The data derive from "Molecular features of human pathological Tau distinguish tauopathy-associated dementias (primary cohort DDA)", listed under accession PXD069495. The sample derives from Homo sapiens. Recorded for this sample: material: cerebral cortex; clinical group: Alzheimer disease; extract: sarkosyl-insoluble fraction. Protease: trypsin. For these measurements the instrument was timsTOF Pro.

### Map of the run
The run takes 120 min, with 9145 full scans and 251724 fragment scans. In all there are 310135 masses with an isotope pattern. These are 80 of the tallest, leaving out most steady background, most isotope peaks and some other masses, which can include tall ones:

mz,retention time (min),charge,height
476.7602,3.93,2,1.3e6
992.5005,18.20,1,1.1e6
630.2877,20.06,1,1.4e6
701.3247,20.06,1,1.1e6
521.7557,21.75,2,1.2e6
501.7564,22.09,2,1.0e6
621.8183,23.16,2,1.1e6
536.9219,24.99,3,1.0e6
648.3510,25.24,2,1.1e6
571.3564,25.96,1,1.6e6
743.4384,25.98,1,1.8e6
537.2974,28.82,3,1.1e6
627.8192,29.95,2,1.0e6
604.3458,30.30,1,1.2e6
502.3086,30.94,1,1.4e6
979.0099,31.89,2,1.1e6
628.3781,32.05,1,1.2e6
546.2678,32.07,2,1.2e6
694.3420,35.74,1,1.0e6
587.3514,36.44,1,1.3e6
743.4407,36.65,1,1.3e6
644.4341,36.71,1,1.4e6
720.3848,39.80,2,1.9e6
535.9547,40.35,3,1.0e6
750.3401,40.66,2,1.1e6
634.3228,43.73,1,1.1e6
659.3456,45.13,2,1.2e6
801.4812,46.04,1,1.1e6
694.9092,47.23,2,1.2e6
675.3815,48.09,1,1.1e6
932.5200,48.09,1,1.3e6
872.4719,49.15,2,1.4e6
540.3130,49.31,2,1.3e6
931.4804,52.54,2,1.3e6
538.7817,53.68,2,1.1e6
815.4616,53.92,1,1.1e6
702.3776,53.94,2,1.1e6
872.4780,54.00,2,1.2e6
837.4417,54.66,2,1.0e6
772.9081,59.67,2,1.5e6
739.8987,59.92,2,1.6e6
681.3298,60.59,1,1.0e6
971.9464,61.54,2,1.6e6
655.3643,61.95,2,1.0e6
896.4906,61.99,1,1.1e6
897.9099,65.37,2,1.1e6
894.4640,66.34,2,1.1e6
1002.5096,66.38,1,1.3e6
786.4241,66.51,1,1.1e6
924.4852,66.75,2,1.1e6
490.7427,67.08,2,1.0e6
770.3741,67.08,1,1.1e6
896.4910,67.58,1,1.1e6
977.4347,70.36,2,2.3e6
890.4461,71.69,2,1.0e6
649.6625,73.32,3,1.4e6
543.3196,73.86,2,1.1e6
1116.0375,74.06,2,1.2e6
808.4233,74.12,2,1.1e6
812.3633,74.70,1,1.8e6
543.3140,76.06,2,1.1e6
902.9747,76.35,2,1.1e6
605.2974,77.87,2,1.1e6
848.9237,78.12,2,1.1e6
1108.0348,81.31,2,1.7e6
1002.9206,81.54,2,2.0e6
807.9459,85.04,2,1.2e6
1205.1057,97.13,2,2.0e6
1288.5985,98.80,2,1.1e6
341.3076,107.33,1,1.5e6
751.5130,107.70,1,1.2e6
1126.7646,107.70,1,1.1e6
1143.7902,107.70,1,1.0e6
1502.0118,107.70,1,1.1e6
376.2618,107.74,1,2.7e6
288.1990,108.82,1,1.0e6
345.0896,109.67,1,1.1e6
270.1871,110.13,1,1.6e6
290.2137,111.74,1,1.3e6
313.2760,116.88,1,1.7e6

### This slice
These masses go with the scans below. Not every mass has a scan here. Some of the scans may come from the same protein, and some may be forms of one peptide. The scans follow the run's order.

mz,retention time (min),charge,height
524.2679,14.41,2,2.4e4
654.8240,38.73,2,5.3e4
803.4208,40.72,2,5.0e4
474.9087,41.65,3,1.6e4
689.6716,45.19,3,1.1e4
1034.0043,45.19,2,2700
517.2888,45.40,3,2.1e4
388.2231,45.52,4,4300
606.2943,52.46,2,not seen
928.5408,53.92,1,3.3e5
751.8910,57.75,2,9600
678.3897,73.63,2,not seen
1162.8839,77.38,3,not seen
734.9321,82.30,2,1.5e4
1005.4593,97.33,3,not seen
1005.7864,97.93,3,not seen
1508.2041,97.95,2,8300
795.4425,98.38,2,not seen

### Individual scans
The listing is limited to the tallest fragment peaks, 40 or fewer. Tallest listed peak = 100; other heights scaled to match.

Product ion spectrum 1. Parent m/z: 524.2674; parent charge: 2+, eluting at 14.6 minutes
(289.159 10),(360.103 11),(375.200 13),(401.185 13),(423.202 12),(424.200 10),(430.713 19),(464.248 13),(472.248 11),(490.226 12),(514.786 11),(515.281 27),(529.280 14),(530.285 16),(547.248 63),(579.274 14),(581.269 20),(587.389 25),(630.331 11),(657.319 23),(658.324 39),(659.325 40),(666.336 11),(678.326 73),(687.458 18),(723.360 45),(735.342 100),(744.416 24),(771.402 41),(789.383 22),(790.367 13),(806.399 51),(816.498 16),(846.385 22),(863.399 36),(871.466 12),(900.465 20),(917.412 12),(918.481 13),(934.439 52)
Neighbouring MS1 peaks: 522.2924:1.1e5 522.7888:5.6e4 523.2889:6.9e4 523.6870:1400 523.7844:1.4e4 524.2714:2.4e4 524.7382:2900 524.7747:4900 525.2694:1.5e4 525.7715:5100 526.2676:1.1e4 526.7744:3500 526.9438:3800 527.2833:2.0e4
Fragment matches: 735.34 -> y6, 678.33 -> y5, 934.44 -> y8, 863.40 -> y7, 846.39 -> y7-NH3, 581.27 -> y4, 401.19 -> y3-NH3, 423.20 -> y7-H2O++, 917.41 -> y8-NH3, 630.33 -> b6, 289.16 -> y2
Putative peptide: IAQGPYENR
Probability correct: 0.99

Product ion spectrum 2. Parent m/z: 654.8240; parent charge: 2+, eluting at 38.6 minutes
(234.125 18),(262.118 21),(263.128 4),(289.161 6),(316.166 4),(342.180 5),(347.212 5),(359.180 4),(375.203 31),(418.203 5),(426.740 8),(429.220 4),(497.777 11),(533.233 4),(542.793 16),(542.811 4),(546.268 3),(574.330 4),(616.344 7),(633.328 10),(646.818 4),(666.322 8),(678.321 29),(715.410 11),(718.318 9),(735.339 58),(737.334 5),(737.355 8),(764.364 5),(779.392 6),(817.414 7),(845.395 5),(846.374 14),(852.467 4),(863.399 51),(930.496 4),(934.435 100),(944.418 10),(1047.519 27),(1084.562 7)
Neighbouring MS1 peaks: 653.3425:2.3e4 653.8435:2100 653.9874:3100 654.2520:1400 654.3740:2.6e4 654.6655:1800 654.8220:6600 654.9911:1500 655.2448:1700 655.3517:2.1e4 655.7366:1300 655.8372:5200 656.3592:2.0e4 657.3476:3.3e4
Relative to scan 1, this peptide measures about 261.11 Da heavier. Shared peaks include that scan's y2, y5, y6, y7 and y8.
Fragment matches: 934.44 -> y8, 735.34 -> y6, 863.40 -> y7, 375.20 -> b3, 678.32 -> y5, 1047.52 -> y9, 262.12 -> b2, 234.13 -> a2, 846.37 -> y7-NH3, 718.32 -> y6-NH3, 289.16 -> y2, 418.20 -> y3, 845.40 -> y7-H2O
Putative peptide: NFIAQGPYENR
Probability correct: 0.99

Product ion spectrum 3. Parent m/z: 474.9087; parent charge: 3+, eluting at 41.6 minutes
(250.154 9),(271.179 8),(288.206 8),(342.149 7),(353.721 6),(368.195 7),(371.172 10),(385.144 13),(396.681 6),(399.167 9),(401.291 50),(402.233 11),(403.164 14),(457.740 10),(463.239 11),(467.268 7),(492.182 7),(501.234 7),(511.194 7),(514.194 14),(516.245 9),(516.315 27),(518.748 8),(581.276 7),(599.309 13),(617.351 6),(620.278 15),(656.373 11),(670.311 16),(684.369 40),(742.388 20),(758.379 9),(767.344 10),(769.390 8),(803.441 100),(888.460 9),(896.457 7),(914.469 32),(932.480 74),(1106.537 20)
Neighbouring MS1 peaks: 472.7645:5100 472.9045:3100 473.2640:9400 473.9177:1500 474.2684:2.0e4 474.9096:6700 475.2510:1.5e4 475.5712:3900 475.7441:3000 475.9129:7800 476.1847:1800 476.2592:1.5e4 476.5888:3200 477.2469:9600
Fragment matches: 803.44 -> y7, 932.48 -> y8, 401.29 -> y3, 914.47 -> y8-H2O, 516.32 -> y4, 1106.54 -> y9, 620.28 -> b5, 403.16 -> internal-FT(-h2o)GD, 656.37 -> y6, 402.23 -> y7++, 457.74 -> y8-H2O++, 767.34 -> b6, 250.15 -> y4-NH3++, 288.21 -> y2, 271.18 -> y2-NH3, 492.18 -> internal-TSC(pam)E
Putative peptide: KTSC(pam)EFT(-h2o)GDILR
Probability correct: 0.85

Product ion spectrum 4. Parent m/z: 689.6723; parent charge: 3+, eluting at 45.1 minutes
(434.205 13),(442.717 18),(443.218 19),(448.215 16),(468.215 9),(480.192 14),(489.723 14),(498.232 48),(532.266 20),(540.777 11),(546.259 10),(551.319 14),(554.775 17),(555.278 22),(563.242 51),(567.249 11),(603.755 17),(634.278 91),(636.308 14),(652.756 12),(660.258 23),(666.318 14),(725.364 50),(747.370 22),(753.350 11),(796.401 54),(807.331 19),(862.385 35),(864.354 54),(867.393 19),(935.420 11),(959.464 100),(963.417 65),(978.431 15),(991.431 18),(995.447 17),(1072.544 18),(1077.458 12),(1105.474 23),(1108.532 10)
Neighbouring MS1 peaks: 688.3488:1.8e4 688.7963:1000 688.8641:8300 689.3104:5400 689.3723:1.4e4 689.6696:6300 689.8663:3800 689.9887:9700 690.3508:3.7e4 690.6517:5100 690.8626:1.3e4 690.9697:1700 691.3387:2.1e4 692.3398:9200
Fragment matches: 959.46 -> y8, 796.40 -> y7, 725.36 -> y6, 498.23 -> b9++, 555.28 -> b10++ isotope, 867.39 -> b8, 1072.54 -> y9, 554.78 -> b10++, 995.45 -> b9, 978.43 -> b9-NH3, 551.32 -> y5, 666.32 -> b6, 480.19 -> internal-AC(pam)YA, 489.72 -> b9-NH3++, 636.31 -> b11++, 434.21 -> b8++, 753.35 -> b7, 567.25 -> b5, 1108.53 -> b10, 546.26 -> b10-NH3++
Putative peptide: KDHADVSNQLYAC(pam)YAIGK
Probability correct: 0.99
Probable second peptide in the scan: GDRSEDFGVNEDLADSDAR, 3+, precursor 689.97. Ions: 448.22 -> y4, 563.24 -> y5, 634.28 -> y6, 660.26 -> b6, 807.33 -> b7, 862.39 -> y8, 963.42 -> b9, 991.43 -> y9, 1077.46 -> b10, 1105.47 -> y10

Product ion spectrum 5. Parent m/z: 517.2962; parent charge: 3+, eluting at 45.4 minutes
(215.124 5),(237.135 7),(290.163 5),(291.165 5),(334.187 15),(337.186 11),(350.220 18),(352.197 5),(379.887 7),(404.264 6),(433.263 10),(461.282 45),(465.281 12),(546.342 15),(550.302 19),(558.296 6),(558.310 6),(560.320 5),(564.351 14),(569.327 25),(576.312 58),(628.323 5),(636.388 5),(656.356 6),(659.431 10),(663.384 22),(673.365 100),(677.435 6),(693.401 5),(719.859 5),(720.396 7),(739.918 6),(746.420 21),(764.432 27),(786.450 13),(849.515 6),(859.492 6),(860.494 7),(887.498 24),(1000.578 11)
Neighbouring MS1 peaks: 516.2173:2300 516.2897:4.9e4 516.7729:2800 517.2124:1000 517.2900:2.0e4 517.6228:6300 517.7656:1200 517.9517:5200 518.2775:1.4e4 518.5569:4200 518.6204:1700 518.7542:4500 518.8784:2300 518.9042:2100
Fragment matches: 673.37 -> y6, 576.31 -> y5, 461.28 -> y4, 764.43 -> b7, 569.33 -> y10++, 887.50 -> y8, 663.38 -> b6, 746.42 -> b7-H2O, 550.30 -> b5, 350.22 -> internal-IVH, 334.19 -> internal-HLT-H2O, 786.45 -> y7, 465.28 -> internal-HLTL, 337.19 -> y6++, 1000.58 -> y9, 237.14 -> internal-VH, 558.30 -> y5-H2O, 404.26 -> y3, 739.92 -> y13++, 352.20 -> internal-HLT, 560.32 -> y10-H2O++
Putative peptide: AEIVHLTLPDGTKR
Probability correct: 0.99

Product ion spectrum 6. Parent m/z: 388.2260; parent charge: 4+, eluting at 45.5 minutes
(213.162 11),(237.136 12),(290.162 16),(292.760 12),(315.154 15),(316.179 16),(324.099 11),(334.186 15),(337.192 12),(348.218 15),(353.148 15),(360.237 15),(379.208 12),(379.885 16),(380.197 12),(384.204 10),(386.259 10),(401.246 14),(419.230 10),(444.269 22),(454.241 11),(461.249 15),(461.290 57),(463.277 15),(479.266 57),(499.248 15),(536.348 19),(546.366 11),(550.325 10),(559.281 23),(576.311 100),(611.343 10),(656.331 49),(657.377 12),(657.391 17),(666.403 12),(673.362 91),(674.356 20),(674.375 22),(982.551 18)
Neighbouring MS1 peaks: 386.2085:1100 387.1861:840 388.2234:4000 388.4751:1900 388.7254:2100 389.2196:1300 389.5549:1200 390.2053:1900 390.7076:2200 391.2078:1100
Same neutral mass as scan 5, in a different charge state and at about the same time. Recurring here: scan 5's y4, y5 and y6.
Fragment matches: 576.31 -> y5, 673.36 -> y6, 461.29 -> y4, 656.33 -> y6-NH3, 559.28 -> y5-NH3, 982.55 -> y9-H2O, 379.89 -> y10+++, 499.25 -> internal-PDGTK, 237.14 -> internal-VH, 666.40 -> y12-H2O++
Putative peptide: AEIVHLTLPDGTKR
Probability correct: 0.75

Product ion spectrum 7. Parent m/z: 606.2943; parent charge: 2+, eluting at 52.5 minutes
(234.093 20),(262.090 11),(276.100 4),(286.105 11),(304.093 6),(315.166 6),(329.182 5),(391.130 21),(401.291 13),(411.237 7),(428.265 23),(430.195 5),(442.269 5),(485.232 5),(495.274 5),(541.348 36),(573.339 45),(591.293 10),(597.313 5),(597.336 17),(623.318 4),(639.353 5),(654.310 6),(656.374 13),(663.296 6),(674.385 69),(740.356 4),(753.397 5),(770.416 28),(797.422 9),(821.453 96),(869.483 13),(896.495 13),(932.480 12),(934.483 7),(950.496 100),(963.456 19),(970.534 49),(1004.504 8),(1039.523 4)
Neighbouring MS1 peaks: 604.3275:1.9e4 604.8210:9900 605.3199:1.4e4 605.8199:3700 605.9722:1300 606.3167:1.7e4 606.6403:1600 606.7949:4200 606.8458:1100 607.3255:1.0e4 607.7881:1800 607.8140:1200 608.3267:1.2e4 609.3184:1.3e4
Fragment matches: 950.50 -> y8, 821.45 -> y7, 674.39 -> y6, 573.34 -> y5, 391.13 -> b3, 234.09 -> a2, 401.29 -> y3, 656.37 -> y6-H2O, 932.48 -> y8-H2O, 262.09 -> b2, 411.24 -> y7++, 329.18 -> y6-NH3++
Putative peptide: SC(pam)EFTGDILR
Probability correct: 0.99

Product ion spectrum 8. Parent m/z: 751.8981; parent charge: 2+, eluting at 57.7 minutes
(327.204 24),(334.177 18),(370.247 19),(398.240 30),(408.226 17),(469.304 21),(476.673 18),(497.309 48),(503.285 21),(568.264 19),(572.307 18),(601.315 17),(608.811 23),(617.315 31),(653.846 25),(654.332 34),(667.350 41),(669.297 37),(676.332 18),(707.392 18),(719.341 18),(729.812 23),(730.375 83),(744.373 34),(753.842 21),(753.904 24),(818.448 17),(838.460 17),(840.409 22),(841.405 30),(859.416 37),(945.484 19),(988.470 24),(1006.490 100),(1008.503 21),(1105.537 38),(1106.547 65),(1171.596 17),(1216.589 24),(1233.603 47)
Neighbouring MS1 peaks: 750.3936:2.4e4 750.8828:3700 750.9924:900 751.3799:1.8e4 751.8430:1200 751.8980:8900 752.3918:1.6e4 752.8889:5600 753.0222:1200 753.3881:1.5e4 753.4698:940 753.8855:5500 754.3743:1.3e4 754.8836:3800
Fragment matches: 1006.49 -> y10, 730.38 -> y8, 497.31 -> b5, 1233.60 -> y12, 859.42 -> y9, 617.32 -> y12++, 841.41 -> y9-H2O, 398.24 -> b4, 327.20 -> internal-VVQ, 988.47 -> y10-H2O, 1216.59 -> y12-NH3, 503.29 -> y5, 370.25 -> a4, 572.31 -> y6
Putative peptide: AVVQVFEGTS(-h2o)GIDAK
Probability correct: 0.80
Competing matches: AVVQVFEGT(-h2o)SGIDAK, probability 0.05

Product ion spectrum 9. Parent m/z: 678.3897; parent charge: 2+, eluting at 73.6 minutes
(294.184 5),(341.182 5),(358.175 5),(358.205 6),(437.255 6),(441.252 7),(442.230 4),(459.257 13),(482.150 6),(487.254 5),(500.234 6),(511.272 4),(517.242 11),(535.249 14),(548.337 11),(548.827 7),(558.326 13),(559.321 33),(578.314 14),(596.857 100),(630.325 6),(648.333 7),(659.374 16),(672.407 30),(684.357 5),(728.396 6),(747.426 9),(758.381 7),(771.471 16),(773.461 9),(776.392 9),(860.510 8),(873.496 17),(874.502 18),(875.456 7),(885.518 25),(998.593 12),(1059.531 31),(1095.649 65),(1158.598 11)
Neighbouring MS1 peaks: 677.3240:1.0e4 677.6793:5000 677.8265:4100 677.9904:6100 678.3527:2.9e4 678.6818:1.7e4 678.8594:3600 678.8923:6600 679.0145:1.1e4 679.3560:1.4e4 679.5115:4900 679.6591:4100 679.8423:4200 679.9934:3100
Fragment matches: 596.86 -> y11++, 1095.65 -> y10, 559.32 -> y5, 672.41 -> y6, 885.52 -> y8, 771.47 -> y7, 998.59 -> y9, 548.34 -> y10++, 358.21 -> y3-NH3, 358.18 -> b3
Putative peptide: YPPINVLPSLSR
Probability correct: 0.99

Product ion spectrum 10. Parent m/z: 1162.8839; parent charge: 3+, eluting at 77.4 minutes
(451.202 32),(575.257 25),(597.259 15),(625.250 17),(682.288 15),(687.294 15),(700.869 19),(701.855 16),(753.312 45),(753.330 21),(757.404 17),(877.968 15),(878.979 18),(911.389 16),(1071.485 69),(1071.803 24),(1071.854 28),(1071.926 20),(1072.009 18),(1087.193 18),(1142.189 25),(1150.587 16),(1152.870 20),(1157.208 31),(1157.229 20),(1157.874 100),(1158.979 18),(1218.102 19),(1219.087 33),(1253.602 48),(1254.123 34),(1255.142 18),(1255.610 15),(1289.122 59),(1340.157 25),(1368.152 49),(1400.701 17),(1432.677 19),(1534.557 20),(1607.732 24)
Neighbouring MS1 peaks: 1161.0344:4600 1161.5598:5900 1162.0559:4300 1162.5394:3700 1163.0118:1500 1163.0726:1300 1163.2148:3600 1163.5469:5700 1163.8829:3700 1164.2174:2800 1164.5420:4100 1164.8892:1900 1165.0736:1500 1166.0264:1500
Fragment matches: 1289.12 -> y24++, 1253.60 -> y23++, 753.31 -> b6, 451.20 -> b3, 700.87 -> y13++, 1432.68 -> b26-H2O++, 1218.10 -> y22++, 625.25 -> b4
Putative peptide: IYC(pam)C(pam)GAGVAADAEMTTRMVASKMELHALSTGR at M+1
Probability correct: 0.60

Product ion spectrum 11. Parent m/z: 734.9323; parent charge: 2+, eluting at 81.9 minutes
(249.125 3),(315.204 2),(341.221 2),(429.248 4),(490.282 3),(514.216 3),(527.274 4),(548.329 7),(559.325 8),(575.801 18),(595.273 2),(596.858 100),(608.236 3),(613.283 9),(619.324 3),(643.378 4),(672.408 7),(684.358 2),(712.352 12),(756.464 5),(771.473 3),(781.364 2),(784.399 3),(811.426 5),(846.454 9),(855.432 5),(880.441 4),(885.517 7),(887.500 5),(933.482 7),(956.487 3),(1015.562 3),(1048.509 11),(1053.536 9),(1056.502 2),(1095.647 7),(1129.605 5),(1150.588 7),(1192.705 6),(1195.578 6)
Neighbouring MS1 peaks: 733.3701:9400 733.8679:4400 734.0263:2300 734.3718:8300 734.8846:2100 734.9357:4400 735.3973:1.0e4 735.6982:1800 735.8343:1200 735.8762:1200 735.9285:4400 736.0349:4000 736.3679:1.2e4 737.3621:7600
Against scan 9, the neutral mass is about 113.09 Da heavier. The peaks in common include that scan's y5, y6, y7, y8, y10, y10++ and y11++.
Fragment matches: 596.86 -> y11++, 559.33 -> y5, 1095.65 -> y10, 548.33 -> y10++, 885.52 -> y8, 672.41 -> y6, 1192.71 -> y11, 771.47 -> y7
Putative peptide: IYPPINVLPSLSR
Probability correct: 0.99

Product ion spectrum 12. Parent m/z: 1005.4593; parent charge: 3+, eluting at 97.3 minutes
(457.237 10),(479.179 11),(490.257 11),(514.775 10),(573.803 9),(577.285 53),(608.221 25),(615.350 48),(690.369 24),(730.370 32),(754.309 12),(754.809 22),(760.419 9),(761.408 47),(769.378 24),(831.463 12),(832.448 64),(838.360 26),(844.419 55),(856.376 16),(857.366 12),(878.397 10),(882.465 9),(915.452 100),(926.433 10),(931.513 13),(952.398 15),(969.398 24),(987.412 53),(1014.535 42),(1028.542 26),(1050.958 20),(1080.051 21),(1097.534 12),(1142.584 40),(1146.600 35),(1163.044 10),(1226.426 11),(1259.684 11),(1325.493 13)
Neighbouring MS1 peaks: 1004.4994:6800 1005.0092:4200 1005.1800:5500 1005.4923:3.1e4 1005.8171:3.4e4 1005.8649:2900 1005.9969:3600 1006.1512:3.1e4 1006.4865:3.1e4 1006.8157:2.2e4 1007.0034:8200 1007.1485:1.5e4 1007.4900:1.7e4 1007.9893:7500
Fragment matches: 915.45 -> y8, 844.42 -> y7, 615.35 -> y5, 1142.58 -> y10, 730.37 -> y6, 1028.54 -> y9, 608.22 -> b5, 1325.49 -> b12, 479.18 -> b4, 1226.43 -> b11, 514.78 -> y9++
Putative peptide: SDFEENGSMDNVC(pam)LFLNLANDPTIER
Probability correct: 0.90

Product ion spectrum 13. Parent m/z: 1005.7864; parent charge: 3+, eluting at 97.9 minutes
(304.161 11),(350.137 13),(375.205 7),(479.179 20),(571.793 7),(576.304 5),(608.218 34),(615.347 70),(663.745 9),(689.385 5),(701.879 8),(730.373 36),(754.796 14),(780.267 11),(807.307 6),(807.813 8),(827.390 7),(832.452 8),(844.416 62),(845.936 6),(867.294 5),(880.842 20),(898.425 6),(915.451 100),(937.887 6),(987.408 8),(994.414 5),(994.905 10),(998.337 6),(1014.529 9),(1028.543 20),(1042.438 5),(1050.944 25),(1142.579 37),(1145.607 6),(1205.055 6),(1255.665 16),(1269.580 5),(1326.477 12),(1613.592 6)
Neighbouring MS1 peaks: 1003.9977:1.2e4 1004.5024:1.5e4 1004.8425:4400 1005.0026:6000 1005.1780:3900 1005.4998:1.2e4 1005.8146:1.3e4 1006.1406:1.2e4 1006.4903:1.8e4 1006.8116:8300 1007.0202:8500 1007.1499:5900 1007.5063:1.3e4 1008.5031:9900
Against scan 12, the neutral mass is about 0.98 Da heavier. Recurring here: that scan's b4, b5, y5, y6, y7, y8, y9 and y10. Moved by the same mass: that scan's b12 to 1326.48.
Fragment matches: 915.45 -> y8, 615.35 -> y5, 844.42 -> y7, 1142.58 -> y10, 730.37 -> y6, 608.22 -> b5, 1028.54 -> y9, 479.18 -> b4, 1255.67 -> y11, 350.14 -> b3, 1326.48 -> b12, 780.27 -> b7, 304.16 -> y2, 571.79 -> y10++, 375.21 -> internal-FLN, 827.39 -> y7-NH3, 898.43 -> y8-NH3, 1613.59 -> b14, 998.34 -> b9, 867.29 -> b8
Putative peptide: SDFEEN(deam)GSMDNVC(pam)LFLNLANDPTIER
Probability correct: 0.95

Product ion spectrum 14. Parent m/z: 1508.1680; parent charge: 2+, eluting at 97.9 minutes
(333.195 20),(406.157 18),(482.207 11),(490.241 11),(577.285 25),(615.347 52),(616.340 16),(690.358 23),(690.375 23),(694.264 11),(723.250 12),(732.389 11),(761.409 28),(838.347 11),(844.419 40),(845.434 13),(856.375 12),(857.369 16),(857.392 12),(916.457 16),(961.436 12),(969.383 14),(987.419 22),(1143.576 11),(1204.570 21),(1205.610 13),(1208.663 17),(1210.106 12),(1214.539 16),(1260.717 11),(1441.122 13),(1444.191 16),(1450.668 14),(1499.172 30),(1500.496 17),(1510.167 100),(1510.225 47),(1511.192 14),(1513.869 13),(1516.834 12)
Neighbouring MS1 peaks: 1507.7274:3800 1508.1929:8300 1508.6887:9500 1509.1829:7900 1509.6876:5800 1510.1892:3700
Fragment matches: 615.35 -> y5, 844.42 -> y7, 1499.17 -> prec-H2O++, 1204.57 -> y21++, 845.43 -> y14++, 723.25 -> b6
Putative peptide: SDFEEN(deam)GSMDNVC(pam)LFLNLANDPTIER
Probability correct: 0.50
Competing matches: SDFEENGSMDNVC(pam)LFLN(deam)LANDPTIER, probability 0.05

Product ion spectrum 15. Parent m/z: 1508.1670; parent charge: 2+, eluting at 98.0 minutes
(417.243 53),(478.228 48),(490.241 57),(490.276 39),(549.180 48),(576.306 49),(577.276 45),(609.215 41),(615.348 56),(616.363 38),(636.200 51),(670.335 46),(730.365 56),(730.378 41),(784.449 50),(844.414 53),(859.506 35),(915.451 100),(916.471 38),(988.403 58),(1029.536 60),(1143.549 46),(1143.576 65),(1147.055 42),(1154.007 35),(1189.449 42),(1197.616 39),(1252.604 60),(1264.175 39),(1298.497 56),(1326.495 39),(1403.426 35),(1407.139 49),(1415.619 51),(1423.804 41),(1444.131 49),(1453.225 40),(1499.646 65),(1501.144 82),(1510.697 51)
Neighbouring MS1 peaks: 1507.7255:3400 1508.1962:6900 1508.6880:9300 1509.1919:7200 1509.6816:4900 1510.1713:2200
Fragment matches: 915.45 -> y8, 1143.58 -> y10, 1499.65 -> prec-NH3++, 615.35 -> y5, 844.41 -> y7, 417.24 -> y3, 1407.14 -> y24++, 730.38 -> y6
Putative peptide: SDFEENGSMDNVC(pam)LFLN(deam)LANDPTIER
Probability correct: 0.35
Competing matches: SDFEEN(deam)GSMDNVC(pam)LFLNLANDPTIER, probability 0.30

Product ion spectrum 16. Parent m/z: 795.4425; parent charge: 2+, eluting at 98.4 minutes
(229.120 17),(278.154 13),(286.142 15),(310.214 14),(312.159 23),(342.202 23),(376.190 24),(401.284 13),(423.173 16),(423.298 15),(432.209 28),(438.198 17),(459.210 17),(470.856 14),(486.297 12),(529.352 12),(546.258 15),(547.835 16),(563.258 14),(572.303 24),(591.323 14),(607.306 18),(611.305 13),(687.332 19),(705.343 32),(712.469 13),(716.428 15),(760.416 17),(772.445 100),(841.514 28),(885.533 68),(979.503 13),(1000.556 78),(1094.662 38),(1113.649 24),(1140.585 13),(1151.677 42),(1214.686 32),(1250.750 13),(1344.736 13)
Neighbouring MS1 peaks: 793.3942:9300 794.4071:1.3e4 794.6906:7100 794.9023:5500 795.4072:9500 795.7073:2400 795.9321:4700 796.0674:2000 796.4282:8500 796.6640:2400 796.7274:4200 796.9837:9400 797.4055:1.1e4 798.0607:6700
Fragment matches: 772.45 -> y6, 1000.56 -> y8, 885.53 -> y7, 705.34 -> b6, 1214.69 -> y10, 376.19 -> b3, 1113.65 -> y9, 572.30 -> b5-H2O, 342.20 -> internal-LDI, 687.33 -> b6-H2O, 459.21 -> internal-ETLD, 229.12 -> internal-LD, 401.28 -> y3, 529.35 -> y4
Putative peptide: VFETLDIGWQLLR
Probability correct: 0.99

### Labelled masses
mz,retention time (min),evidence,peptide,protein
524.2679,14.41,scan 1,IAQGPYENR,ATP6V1B2
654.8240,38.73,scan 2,NFIAQGPYENR,ATP6V1B2
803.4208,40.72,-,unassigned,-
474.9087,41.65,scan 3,KTSC(pam)EFT(-h2o)GDILR,ATP6V1B2
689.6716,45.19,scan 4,KDHADVSNQLYAC(pam)YAIGK,ATP6V1B2
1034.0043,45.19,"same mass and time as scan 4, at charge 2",KDHADVSNQLYAC(pam)YAIGK,ATP6V1B2
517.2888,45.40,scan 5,AEIVHLTLPDGTKR,ATP6V1B2
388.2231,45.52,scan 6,AEIVHLTLPDGTKR (uncertain),"ATP6V1B2, if the peptide is right"
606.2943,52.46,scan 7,SC(pam)EFTGDILR,ATP6V1B2
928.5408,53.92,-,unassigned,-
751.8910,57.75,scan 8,AVVQVFEGTS(-h2o)GIDAK (site uncertain),ATP6V1B2
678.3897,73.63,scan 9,YPPINVLPSLSR,ATP6V1B2 (or a close relative)
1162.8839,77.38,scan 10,IYC(pam)C(pam)GAGVAADAEMTTRMVASKMELHALSTGR at M+1 (uncertain),"PSMB10, if the peptide is right"
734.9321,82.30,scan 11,IYPPINVLPSLSR,ATP6V1B2 (or a close relative)
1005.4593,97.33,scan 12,SDFEENGSMDNVC(pam)LFLNLANDPTIER,ATP6V1B2
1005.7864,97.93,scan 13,SDFEEN(deam)GSMDNVC(pam)LFLNLANDPTIER,ATP6V1B2
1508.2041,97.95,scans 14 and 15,SDFEEN(deam)GSMDNVC(pam)LFLNLANDPTIER (only a guess),"ATP6V1B2, if the peptide is right"
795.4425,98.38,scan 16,VFETLDIGWQLLR,ATP6V1B2

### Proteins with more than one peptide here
- Scans 1, 2, 3, 4, 5, 7, 8, 9, 11, 12, 13 and 16: 11 peptides of V-type proton ATPase subunit B, brain isoform (ATP6V1B2, P21281). These scans cover residues 69-82, 94-120, 246-271, 388-400, 413-430, 461-471 and 473-485 of its 511 residues. 2 of the peptides could also come from a close relative. Scans 6, 14 and 15 may belong here too.